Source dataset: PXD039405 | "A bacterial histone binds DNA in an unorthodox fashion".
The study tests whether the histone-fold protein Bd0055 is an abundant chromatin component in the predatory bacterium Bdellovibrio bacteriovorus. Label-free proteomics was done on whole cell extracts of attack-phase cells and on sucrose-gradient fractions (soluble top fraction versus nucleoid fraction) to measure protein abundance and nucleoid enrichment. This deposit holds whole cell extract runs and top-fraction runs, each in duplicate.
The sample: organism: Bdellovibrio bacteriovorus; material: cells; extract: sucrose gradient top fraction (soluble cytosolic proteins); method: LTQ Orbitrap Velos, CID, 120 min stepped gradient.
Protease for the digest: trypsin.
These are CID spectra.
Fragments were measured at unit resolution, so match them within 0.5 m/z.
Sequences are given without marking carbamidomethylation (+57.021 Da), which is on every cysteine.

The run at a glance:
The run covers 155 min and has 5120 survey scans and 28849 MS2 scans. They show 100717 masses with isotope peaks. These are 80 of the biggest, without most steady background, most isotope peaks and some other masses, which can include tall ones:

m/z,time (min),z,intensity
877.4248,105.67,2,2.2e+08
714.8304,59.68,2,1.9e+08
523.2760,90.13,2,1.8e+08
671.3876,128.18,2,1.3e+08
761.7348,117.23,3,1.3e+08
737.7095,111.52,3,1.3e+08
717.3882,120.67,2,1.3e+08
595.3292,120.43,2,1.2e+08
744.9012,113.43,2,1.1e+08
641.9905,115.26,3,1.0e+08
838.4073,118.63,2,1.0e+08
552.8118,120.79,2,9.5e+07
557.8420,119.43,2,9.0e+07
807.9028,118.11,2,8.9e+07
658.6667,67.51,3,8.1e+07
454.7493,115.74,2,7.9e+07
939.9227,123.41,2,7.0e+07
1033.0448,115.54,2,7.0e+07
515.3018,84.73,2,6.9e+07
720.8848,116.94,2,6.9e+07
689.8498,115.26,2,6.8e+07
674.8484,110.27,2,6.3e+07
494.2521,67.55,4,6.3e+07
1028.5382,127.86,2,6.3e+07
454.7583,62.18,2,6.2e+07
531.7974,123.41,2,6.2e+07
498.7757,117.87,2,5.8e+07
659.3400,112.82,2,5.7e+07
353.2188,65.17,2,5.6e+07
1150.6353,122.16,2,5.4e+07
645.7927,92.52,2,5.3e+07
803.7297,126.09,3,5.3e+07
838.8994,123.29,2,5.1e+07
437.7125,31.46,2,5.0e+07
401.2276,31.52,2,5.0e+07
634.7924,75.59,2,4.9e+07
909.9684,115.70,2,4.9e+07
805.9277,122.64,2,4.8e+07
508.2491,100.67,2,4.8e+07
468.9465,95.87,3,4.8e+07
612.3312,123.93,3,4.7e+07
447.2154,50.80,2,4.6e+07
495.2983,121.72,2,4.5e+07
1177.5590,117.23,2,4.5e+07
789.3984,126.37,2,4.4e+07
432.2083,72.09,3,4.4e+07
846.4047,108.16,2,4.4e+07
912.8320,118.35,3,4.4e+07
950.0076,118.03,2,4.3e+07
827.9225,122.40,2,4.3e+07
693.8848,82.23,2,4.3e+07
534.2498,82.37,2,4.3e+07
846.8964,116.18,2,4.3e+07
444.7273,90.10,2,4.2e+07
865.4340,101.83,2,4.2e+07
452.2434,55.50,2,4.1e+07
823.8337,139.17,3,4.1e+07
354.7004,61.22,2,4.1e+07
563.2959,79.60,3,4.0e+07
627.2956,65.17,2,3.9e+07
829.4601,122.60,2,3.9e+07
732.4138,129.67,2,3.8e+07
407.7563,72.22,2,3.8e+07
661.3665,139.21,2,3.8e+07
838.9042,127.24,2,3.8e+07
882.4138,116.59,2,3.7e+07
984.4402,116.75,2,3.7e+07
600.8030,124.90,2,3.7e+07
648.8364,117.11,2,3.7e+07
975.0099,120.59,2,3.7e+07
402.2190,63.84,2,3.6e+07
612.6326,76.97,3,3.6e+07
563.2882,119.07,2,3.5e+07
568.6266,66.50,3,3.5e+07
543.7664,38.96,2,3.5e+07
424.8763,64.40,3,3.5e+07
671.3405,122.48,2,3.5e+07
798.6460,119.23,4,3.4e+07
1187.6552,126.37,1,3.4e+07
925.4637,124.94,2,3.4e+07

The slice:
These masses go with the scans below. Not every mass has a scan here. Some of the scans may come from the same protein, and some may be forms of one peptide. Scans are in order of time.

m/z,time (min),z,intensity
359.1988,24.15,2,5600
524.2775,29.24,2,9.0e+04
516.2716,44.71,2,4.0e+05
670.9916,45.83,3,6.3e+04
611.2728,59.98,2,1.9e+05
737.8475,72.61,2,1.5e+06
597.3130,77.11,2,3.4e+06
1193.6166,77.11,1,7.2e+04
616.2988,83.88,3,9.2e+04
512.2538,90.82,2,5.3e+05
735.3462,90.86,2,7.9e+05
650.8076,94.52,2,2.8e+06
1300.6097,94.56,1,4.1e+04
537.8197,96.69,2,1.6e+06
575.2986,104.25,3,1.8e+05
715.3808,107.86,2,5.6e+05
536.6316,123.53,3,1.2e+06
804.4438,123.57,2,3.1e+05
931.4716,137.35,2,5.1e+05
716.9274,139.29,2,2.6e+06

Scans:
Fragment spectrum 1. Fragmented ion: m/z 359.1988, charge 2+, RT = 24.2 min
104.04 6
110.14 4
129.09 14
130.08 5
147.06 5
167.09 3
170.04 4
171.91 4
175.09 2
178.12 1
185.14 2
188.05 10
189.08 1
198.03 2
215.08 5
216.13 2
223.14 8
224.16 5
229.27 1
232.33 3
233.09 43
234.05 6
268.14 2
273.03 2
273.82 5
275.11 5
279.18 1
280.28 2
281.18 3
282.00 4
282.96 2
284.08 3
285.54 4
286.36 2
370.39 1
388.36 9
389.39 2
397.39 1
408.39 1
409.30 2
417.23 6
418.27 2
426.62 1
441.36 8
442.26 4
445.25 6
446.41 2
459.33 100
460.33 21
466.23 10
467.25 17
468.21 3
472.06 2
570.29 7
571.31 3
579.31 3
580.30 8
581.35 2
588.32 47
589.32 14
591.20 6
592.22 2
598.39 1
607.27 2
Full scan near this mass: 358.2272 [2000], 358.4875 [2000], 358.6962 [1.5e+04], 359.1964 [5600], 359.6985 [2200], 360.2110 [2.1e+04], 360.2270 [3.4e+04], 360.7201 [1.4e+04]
Best hit: not identified

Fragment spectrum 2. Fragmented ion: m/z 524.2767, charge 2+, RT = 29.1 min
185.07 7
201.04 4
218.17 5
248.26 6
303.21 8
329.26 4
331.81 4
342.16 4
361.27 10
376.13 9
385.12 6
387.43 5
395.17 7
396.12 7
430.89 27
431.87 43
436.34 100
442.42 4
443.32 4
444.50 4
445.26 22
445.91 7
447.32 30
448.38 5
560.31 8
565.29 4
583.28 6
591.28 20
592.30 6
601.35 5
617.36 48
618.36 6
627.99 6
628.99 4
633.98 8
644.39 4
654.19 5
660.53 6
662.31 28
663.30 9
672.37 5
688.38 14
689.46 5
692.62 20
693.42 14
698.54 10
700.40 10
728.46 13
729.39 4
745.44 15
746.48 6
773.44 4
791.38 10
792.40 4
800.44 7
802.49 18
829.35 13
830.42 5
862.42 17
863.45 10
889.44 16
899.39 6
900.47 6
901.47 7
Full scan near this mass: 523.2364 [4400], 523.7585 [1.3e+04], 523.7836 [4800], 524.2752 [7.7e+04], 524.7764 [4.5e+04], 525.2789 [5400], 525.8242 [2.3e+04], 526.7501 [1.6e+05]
Best hit: ASSGGAGLAQTK
Match confidence: confident
Fragment ions: 218.17 (a3) | 248.26 (y2) | 303.21 (b4) | 342.16 (b5-18) | 376.13 (y3) | 436.34 (y10-18(2+)) | 445.26 (y10(2+)) | 447.32 (y4) | 448.38 (y4+i) | 560.31 (y5) | 583.28 (b8-18) | 601.35 (b8) | 617.36 (y6) | 618.36 (y6+i) | 672.37 (b9) | 688.38 (y7) | 689.46 (y7+i) | 728.46 (y8-17) | 729.39 (y8-17+i) | 745.44 (y8) | 746.48 (y8+i) | 800.44 (b10) | 802.49 (y9) | 889.44 (y10) | 901.47 (b11)

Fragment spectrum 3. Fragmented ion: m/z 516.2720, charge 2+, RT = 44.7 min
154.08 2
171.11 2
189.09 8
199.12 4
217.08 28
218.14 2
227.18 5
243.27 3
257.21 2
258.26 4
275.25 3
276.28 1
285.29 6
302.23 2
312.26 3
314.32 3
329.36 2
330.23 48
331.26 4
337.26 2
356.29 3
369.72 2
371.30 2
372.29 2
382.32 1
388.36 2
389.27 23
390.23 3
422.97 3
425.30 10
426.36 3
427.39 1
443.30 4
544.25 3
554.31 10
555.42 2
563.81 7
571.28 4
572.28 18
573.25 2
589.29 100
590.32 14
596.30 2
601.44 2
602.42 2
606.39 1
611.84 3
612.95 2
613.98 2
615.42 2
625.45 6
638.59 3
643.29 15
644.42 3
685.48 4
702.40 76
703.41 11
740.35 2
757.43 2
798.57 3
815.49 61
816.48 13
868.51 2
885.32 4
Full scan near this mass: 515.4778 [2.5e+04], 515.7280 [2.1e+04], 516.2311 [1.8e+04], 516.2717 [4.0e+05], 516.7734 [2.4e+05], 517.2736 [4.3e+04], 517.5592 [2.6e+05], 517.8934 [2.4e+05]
Best hit: SELLEANQK
Match confidence: confident
Fragment ions: 189.09 (a2) | 199.12 (b2-18) | 217.08 (b2) | 257.21 (y2-18) | 275.25 (y2) | 312.26 (b3-18) | 330.23 (b3) | 372.29 (y3-17) | 389.27 (y3) | 390.23 (y3+i) | 425.30 (b4-18) | 426.36 (b4-18+i) | 443.30 (b4) | 554.31 (b5-18) | 555.42 (b5-18+i) | 571.28 (y5-18) | 572.28 (b5) | 573.25 (b5+i) | 589.29 (y5) | 590.32 (y5+i) | 625.45 (b6-18) | 643.29 (b6) | 644.42 (b6+i) | 702.40 (y6) | 703.41 (y6+i) | 757.43 (b7) | 815.49 (y7) | 816.48 (y7+i) | 885.32 (b8)

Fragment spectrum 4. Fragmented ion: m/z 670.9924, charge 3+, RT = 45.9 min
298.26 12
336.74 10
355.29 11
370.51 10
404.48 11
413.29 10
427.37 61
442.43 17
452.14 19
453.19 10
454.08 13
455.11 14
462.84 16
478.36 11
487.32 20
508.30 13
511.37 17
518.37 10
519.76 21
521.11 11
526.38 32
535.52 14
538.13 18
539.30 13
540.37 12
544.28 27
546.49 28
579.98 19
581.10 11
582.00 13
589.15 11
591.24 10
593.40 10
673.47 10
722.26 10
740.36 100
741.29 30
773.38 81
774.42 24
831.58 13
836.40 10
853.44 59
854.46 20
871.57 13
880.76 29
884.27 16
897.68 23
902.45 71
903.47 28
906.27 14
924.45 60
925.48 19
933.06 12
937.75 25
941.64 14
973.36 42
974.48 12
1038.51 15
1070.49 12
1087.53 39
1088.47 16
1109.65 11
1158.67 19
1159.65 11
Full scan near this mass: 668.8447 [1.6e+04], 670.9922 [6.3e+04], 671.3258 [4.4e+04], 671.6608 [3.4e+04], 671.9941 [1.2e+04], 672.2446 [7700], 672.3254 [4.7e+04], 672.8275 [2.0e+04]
Best hit: HNVTSSNIANAETPGYHAK
Match confidence: confident
Fragment ions: 336.74 (y6(2+)) | 355.29 (y3) | 427.37 (b8(2+)) | 452.14 (b4) | 462.84 (b9(2+) or y13(3+)) | 487.32 (y9(2+)) | 518.37 (y4) | 519.76 (b10(2+)) | 544.28 (y10(2+)) | 579.98 (y11(2+)) | 740.36 (b7) | 741.29 (b7+i) | 773.38 (y7) | 774.42 (y7+i) | 836.40 (b8-17) | 853.44 (b8) | 854.46 (b8+i) | 880.76 (y17(2+)) | 897.68 (b17(2+)) | 902.45 (y8) | 903.47 (y8+i) | 924.45 (b9) | 925.48 (b9+i) | 933.06 (b18(2+)) | 937.75 (y18(2+)) | 973.36 (y9) | 974.48 (y9+i) | 1038.51 (b10) | 1070.49 (y10-17) | 1087.53 (y10) | 1088.47 (y10+i) | 1158.67 (y11) | 1159.65 (y11+i)

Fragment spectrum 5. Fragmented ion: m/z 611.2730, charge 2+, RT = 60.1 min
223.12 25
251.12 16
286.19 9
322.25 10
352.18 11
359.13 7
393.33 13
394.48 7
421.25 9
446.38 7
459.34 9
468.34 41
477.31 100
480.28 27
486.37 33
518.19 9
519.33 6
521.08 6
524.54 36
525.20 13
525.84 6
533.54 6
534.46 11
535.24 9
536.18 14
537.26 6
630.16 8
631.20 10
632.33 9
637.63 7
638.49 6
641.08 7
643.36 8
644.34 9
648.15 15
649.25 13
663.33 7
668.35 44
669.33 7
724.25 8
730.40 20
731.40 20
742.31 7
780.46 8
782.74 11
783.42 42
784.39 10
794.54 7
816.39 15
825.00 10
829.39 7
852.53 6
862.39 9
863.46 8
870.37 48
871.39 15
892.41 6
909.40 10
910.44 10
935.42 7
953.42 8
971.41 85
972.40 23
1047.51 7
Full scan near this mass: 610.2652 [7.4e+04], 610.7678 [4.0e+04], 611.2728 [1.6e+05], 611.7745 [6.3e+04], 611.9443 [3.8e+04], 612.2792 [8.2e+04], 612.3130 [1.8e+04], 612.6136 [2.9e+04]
Best hit: SYTSDSTSAFR
Match confidence: confident
Fragment ions: 223.12 (a2) | 251.12 (b2) | 322.25 (y2) | 352.18 (b3) | 393.33 (y3) | 421.25 (b4-18) | 477.31 (y9-18(2+)) | 480.28 (y4) | 486.37 (y9(2+)) | 536.18 (b5-18) | 537.26 (b5-18+i) | 668.35 (y6) | 669.33 (y6+i) | 724.25 (b7-18) | 742.31 (b7) | 783.42 (y7) | 784.39 (y7+i) | 829.39 (b8) | 852.53 (y8-18) | 870.37 (y8) | 871.39 (y8+i) | 953.42 (y9-18) | 971.41 (y9) | 972.40 (y9+i) | 1047.51 (b10)

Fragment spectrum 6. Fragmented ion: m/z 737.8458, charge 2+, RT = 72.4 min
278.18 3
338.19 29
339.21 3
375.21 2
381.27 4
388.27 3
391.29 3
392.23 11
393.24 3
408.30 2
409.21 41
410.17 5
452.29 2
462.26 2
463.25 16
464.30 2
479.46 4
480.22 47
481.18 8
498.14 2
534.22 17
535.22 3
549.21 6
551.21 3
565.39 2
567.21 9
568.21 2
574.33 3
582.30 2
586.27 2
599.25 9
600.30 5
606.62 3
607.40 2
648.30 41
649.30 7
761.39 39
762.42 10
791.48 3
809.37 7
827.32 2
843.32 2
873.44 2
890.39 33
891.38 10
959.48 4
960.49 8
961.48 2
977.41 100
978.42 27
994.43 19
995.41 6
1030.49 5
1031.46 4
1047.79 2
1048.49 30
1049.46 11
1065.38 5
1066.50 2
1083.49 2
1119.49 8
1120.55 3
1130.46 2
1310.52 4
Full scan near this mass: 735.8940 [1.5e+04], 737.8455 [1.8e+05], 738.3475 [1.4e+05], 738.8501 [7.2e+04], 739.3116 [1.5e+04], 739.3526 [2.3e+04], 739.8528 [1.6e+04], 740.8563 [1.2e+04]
Best hit: EPEAASELNAANMK
Match confidence: confident
Fragment ions: 278.18 (y2) | 338.19 (b3-18) | 375.21 (y3-17) | 381.27 (y7(2+)) | 392.23 (y3) | 393.24 (y3+i) | 409.21 (b4-18) | 463.25 (y4) | 464.30 (y4+i) | 480.22 (b5-18) | 481.18 (b5-18+i) | 498.14 (b5) | 534.22 (y5) | 535.22 (y5+i) | 567.21 (b6-18) | 648.30 (y6) | 649.30 (y6+i) | 761.39 (y7) | 762.42 (y7+i) | 809.37 (b8-18) | 827.32 (b8) | 873.44 (y8-17) | 890.39 (y8) | 891.38 (y8+i) | 959.48 (y9-18) | 960.49 (y9-17) | 961.48 (y9-17+i) | 977.41 (y9) | 978.42 (y9+i) | 994.43 (b10-18) | 1030.49 (y10-18) | 1048.49 (y10) | 1049.46 (y10+i) | 1065.38 (b11-18) | 1083.49 (b11) | 1119.49 (y11) | 1120.55 (y11+i) | 1310.52 (b13-18)

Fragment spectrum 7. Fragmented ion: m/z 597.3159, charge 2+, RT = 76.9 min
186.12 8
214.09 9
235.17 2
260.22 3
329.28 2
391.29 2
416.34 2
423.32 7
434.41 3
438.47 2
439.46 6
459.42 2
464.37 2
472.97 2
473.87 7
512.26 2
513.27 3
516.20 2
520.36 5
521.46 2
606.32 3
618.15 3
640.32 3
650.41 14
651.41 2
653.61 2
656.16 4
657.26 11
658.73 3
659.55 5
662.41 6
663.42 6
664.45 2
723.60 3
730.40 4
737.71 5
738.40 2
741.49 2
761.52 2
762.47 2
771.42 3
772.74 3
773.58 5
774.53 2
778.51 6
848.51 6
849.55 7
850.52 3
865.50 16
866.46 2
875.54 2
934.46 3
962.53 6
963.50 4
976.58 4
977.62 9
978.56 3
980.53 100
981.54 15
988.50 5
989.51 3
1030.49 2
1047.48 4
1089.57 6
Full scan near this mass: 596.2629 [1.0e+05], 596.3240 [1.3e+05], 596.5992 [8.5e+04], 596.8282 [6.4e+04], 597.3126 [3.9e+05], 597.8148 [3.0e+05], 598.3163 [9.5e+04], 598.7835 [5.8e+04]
Best hit: NVDSQINYLK
Match confidence: confident
Fragment ions: 186.12 (a2) | 214.09 (b2) | 260.22 (y2) | 329.28 (b3) | 416.34 (b4) | 423.32 (y3) | 520.36 (y4-17) | 640.32 (b6-17) | 650.41 (y5) | 651.41 (y5+i) | 657.26 (b6) | 761.52 (y6-17) | 771.42 (b7) | 778.51 (y6) | 848.51 (y7-17) | 865.50 (y7) | 866.46 (y7+i) | 934.46 (b8) | 962.53 (y8-18) | 980.53 (y8) | 981.54 (y8+i) | 1030.49 (b9-17) | 1047.48 (b9)

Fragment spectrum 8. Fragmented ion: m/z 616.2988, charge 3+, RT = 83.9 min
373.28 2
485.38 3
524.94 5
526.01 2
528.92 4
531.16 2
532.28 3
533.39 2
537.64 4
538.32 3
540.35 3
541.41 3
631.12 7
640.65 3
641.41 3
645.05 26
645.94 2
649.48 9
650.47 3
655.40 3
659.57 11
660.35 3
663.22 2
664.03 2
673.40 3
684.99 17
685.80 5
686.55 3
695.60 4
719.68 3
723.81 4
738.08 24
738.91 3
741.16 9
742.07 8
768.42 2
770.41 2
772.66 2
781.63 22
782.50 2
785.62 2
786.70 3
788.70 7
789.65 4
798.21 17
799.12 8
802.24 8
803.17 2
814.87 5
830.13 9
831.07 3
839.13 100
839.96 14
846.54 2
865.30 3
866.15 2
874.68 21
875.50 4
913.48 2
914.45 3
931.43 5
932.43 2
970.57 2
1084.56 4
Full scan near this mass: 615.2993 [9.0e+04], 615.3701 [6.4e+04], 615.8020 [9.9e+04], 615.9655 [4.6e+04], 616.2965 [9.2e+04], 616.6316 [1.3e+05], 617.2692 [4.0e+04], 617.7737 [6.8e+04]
Best hit: VADSWGYQTALDAQHGK
Match confidence: confident
Fragment ions: 373.28 (b4) | 645.05 (y12(2+)) | 655.40 (y6) | 738.08 (y13(2+)) | 768.42 (y7) | 781.63 (y14(2+)) | 830.13 (y15-18(2+)) | 839.13 (y15(2+)) | 874.68 (y16(2+))

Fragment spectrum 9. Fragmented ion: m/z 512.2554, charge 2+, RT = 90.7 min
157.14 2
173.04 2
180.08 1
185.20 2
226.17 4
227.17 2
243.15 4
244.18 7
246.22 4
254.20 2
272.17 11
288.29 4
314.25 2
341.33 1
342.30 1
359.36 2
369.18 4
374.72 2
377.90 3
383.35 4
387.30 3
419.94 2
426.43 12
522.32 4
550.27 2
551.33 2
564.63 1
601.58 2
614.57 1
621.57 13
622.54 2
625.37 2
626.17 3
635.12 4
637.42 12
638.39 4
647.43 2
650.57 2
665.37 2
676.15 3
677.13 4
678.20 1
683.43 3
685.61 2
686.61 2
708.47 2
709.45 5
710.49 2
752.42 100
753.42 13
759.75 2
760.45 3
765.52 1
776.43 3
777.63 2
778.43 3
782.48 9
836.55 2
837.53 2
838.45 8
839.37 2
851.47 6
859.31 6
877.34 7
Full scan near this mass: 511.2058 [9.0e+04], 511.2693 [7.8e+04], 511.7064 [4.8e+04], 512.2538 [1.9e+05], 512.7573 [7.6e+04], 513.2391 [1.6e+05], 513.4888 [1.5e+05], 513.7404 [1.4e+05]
Best hit: DGVDDYIVK
Match confidence: confident
Fragment ions: 173.04 (b2) | 244.18 (a3) | 246.22 (y2) | 272.17 (b3) | 369.18 (b4-18) | 387.30 (b4) | 426.43 (y7(2+)) | 522.32 (y4) | 637.42 (y5) | 638.39 (y5+i) | 752.42 (y6) | 753.42 (y6+i) | 760.45 (b7-18) | 778.43 (b7) | 851.47 (y7) | 877.34 (b8)

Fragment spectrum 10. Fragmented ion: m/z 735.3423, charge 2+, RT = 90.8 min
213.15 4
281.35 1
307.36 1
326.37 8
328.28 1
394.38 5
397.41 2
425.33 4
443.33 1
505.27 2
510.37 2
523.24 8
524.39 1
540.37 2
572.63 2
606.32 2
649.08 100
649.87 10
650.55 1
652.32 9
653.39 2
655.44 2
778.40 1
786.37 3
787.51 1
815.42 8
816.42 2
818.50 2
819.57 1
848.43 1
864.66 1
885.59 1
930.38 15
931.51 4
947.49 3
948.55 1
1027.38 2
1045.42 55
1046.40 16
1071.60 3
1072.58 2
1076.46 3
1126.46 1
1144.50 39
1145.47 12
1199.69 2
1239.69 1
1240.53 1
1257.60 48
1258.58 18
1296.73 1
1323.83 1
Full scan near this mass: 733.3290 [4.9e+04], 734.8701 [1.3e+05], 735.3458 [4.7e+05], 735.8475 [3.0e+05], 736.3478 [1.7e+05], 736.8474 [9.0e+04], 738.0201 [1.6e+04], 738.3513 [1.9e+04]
Best hit: IVIVDDYEESCK
Match confidence: confident
Fragment ions: 213.15 (b2) | 326.37 (b3) | 394.38 (y3) | 397.41 (a4) | 425.33 (b4) | 523.24 (y4) | 524.39 (y4+i) | 652.32 (y5) | 653.39 (y5+i) | 655.44 (b6) | 815.42 (y6) | 816.42 (y6+i) | 818.50 (b7) | 819.57 (b7+i) | 930.38 (y7) | 931.51 (y7+i) | 947.49 (b8) | 948.55 (b8+i) | 1045.42 (y8) | 1046.40 (y8+i) | 1076.46 (b9) | 1144.50 (y9) | 1145.47 (y9+i) | 1257.60 (y10) | 1258.58 (y10+i)

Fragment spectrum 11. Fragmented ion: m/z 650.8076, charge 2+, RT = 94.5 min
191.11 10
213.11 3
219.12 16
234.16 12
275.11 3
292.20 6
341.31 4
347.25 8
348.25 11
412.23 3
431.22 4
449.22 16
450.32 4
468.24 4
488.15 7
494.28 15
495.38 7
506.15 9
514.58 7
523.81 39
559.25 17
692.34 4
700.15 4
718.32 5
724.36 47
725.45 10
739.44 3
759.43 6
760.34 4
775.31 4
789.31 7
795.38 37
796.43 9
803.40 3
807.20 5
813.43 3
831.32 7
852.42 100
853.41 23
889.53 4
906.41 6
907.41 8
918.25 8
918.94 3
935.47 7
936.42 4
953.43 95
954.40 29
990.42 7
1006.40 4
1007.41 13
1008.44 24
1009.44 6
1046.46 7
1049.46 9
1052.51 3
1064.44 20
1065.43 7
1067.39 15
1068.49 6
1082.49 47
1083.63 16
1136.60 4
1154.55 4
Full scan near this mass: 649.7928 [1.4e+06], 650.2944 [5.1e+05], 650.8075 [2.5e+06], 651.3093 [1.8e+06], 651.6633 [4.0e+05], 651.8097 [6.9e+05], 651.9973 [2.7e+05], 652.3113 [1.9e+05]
Best hit: AFETGADDFISK
Match confidence: confident
Fragment ions: 191.11 (a2) | 219.12 (b2) | 234.16 (y2) | 347.25 (y3) | 348.25 (b3) | 431.22 (b4-18) | 449.22 (b4) | 450.32 (b4+i) | 488.15 (b5-18) | 494.28 (y4) | 506.15 (b5) | 559.25 (b6-18) | 692.34 (b7) | 724.36 (y6) | 725.45 (y6+i) | 789.31 (b8-18) | 795.38 (y7) | 796.43 (y7+i) | 807.20 (b8) | 852.42 (y8) | 853.41 (y8+i) | 935.47 (y9-18) | 953.43 (y9) | 954.40 (b9) | 1049.46 (b10-18) | 1064.44 (y10-18) | 1067.39 (b10) | 1068.49 (b10+i) | 1082.49 (y10) | 1083.63 (y10+i) | 1136.60 (b11-18) | 1154.55 (b11)

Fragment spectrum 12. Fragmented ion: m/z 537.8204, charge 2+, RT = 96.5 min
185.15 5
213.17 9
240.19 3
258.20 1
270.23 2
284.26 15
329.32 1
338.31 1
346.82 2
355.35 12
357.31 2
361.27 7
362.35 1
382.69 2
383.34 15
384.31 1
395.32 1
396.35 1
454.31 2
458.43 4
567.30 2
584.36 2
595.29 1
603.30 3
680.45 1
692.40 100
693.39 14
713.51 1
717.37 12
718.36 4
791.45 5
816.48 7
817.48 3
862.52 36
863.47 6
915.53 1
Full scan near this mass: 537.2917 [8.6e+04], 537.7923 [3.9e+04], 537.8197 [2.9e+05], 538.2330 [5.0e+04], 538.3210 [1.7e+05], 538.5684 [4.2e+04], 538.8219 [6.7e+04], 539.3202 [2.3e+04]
Best hit: IVAVPSLGYR
Match confidence: confident
Fragment ions: 185.15 (a2) | 213.17 (b2) | 284.26 (b3) | 346.82 (y6(2+)) | 355.35 (a4) | 383.34 (b4) | 384.31 (b4+i) | 567.30 (b6) | 680.45 (b7) | 692.40 (y6) | 693.39 (y6+i) | 791.45 (y7) | 862.52 (y8) | 863.47 (y8+i)

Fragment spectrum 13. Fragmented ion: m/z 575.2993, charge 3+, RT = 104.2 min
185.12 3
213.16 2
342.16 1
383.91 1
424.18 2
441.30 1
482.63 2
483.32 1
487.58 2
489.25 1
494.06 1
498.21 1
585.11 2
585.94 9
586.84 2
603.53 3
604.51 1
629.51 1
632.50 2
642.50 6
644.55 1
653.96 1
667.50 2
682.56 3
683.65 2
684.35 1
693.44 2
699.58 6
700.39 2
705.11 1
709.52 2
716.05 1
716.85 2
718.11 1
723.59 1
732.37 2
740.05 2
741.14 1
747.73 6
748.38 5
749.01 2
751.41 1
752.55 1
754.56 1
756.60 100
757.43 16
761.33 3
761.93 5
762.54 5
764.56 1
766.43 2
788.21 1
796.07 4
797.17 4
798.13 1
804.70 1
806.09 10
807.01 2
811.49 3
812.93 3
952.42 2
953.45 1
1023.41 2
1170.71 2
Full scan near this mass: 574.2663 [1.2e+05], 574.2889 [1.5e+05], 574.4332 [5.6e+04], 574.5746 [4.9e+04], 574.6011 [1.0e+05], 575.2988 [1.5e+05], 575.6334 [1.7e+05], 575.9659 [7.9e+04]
Best hit: LVNNLFAGEYHTAFK
Match confidence: confident
Fragment ions: 185.12 (a2) | 213.16 (b2) | 424.18 (b4-17) | 585.94 (y10(2+)) | 603.53 (y5) | 604.51 (y5+i) | 642.50 (y11(2+)) | 699.58 (y12(2+)) | 748.38 (y6-18) | 756.60 (y13(2+)) | 766.43 (y6) | 806.09 (y14(2+)) | 811.49 (b8-18) | 952.42 (y8) | 953.45 (y8+i)

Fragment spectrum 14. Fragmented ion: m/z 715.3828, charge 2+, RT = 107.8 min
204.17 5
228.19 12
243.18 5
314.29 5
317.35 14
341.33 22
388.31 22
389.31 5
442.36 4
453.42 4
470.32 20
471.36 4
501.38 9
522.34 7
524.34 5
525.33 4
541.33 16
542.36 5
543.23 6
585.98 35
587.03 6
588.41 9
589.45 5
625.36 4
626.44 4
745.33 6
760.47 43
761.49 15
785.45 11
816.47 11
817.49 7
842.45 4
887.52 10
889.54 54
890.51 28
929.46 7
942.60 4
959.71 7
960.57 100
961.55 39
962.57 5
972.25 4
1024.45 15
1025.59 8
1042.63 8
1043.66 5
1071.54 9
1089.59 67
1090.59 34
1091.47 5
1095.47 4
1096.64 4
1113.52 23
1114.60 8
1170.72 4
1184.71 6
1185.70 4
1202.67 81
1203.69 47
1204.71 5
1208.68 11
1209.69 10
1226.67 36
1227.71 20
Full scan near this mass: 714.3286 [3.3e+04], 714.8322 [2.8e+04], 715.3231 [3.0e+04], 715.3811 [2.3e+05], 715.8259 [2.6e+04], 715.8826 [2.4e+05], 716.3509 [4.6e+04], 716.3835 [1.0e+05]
Best hit: NILEAEDGSIALGK
Match confidence: confident
Fragment ions: 204.17 (y2) | 228.19 (b2) | 314.29 (y7-18(2+)) | 317.35 (y3) | 341.33 (b3) | 388.31 (y4) | 389.31 (y4+i) | 442.36 (a4) | 453.42 (b4-17) | 470.32 (b4) | 471.36 (b4+i) | 501.38 (y5) | 524.34 (b5-17) | 541.33 (b5) | 542.36 (b5+i) | 588.41 (y6) | 760.47 (y8) | 761.49 (y8+i) | 785.45 (b7) | 842.45 (b8) | 889.54 (y9) | 890.51 (y9+i) | 929.46 (b9) | 942.60 (y10-18) | 960.57 (y10) | 961.55 (y10+i) | 1024.45 (b10-18) | 1025.59 (b10-18+i) | 1042.63 (b10) | 1043.66 (b10+i) | 1071.54 (y11-18) | 1089.59 (y11) | 1090.59 (y11+i) | 1113.52 (b11) | 1114.60 (b11+i) | 1184.71 (y12-18) | 1202.67 (y12) | 1203.69 (y12+i) | 1208.68 (b12-18) | 1226.67 (b12) | 1227.71 (b12+i)

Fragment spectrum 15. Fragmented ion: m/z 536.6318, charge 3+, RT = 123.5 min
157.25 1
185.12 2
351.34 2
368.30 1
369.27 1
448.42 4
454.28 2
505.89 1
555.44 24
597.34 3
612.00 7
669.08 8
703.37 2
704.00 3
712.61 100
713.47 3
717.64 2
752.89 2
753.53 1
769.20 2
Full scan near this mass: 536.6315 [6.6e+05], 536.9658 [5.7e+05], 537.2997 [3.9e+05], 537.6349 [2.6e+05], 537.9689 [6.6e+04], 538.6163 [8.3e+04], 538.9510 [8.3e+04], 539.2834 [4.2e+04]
Best hit: ALSNIVDNAIHALEK
Match confidence: confident
Fragment ions: 185.12 (b2) | 448.42 (y8(2+)) | 555.44 (y10(2+)) | 597.34 (y5) | 612.00 (y11(2+)) | 669.08 (y12(2+)) | 712.61 (y13(2+)) | 769.20 (y14(2+))

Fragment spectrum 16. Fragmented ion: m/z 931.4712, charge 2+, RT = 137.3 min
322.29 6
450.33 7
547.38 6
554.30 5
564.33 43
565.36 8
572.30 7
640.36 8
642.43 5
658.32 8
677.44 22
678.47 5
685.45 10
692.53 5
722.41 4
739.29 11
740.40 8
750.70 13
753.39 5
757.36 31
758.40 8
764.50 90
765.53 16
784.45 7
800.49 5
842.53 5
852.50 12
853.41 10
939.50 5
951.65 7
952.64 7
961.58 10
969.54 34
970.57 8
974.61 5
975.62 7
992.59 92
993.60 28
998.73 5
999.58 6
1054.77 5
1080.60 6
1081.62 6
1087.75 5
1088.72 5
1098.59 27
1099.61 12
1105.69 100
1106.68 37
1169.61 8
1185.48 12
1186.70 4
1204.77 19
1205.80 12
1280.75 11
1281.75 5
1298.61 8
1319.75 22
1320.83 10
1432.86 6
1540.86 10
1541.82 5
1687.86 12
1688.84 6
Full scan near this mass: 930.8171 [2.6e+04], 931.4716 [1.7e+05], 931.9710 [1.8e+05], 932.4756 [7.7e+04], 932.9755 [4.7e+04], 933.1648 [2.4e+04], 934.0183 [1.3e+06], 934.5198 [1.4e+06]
Best hit: GQDELDVLVESINQFR
Match confidence: confident
Fragment ions: 322.29 (y2) | 450.33 (y3) | 547.38 (y4-17) | 564.33 (y4) | 565.36 (y4+i) | 640.36 (b6-18) | 658.32 (b6) | 677.44 (y5) | 678.47 (y5+i) | 739.29 (b7-18) | 757.36 (b7) | 758.40 (b7+i) | 764.50 (y6) | 765.53 (y6+i) | 842.53 (a8) | 852.50 (b8-18) | 951.65 (b9-18) | 952.64 (b9-17) | 969.54 (b9) | 970.57 (b9+i) | 974.61 (y8-18) | 975.62 (y8-17) | 992.59 (y8) | 993.60 (y8+i) | 1080.60 (b10-18) | 1087.75 (y9-18) | 1098.59 (b10) | 1099.61 (b10+i) | 1105.69 (y9) | 1106.68 (y9+i) | 1185.48 (b11) | 1204.77 (y10) | 1205.80 (y10+i) | 1280.75 (b12-18) | 1298.61 (b12) | 1319.75 (y11) | 1320.83 (y11+i) | 1432.86 (y12) | 1540.86 (b14) | 1541.82 (b14+i) | 1687.86 (b15) | 1688.84 (b15+i)

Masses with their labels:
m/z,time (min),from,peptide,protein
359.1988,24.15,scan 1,no label,-
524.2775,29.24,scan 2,ASSGGAGLAQTK,Subtilisin like serine protease (Q6MK66)
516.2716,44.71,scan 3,SELLEANQK,histidine kinase (Q6MH15)
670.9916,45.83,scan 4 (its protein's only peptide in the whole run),HNVTSSNIANAETPGYHAK,flgB (rests on one peptide)
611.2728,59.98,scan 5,SYTSDSTSAFR,Two-component response regulator (Q6MR66)
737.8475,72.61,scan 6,EPEAASELNAANMK,Two-component response regulator (Q6MR66)
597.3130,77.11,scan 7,NVDSQINYLK,Two-component response regulator (Q6MR66)
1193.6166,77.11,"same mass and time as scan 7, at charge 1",NVDSQINYLK,Two-component response regulator (Q6MR66)
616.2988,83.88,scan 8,VADSWGYQTALDAQHGK,Subtilisin like serine protease (Q6MK66)
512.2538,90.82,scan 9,DGVDDYIVK,Response regulator (A0A1Z3N4T7)
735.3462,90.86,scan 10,IVIVDDYEESCK,Two-component response regulator (Q6MR66)
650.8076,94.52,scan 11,AFETGADDFISK,Two-component response regulator (Q6MR66)
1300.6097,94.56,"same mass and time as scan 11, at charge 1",AFETGADDFISK,Two-component response regulator (Q6MR66)
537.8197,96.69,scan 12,IVAVPSLGYR,Two-component response regulator (Q6MR66)
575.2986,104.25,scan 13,LVNNLFAGEYHTAFK,DUF58 domain-containing protein (Q6MJI1)
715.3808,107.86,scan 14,NILEAEDGSIALGK,Response regulator (A0A1Z3N4T7)
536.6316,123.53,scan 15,ALSNIVDNAIHALEK,histidine kinase (Q6MH15)
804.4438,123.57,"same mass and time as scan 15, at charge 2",ALSNIVDNAIHALEK,histidine kinase (Q6MH15)
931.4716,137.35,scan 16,GQDELDVLVESINQFR,histidine kinase (Q6MH15)
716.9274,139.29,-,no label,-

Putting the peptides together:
- Scans 2 and 8: 2 peptides of Subtilisin like serine protease (Bd2545, Q6MK66). These scans cover residues 38-49 and 139-155 of its 628 residues.
- Scans 3, 15 and 16: 3 peptides of histidine kinase (Bd3750, Q6MH15). These scans cover residues 212-236 and 402-416 of its 515 residues.
- Scans 5, 6, 7, 10, 11 and 12: 6 peptides of Two-component response regulator (Bd0233, Q6MR66). These scans cover residues 32-43, 56-66, 120-131, 150-163, 218-227 and 237-246 of its 251 residues.
- Scans 9 and 14: 2 peptides of Response regulator (B9G79_02310, A0A1Z3N4T7). These scans cover residues 34-47 and 108-116 of its 132 residues.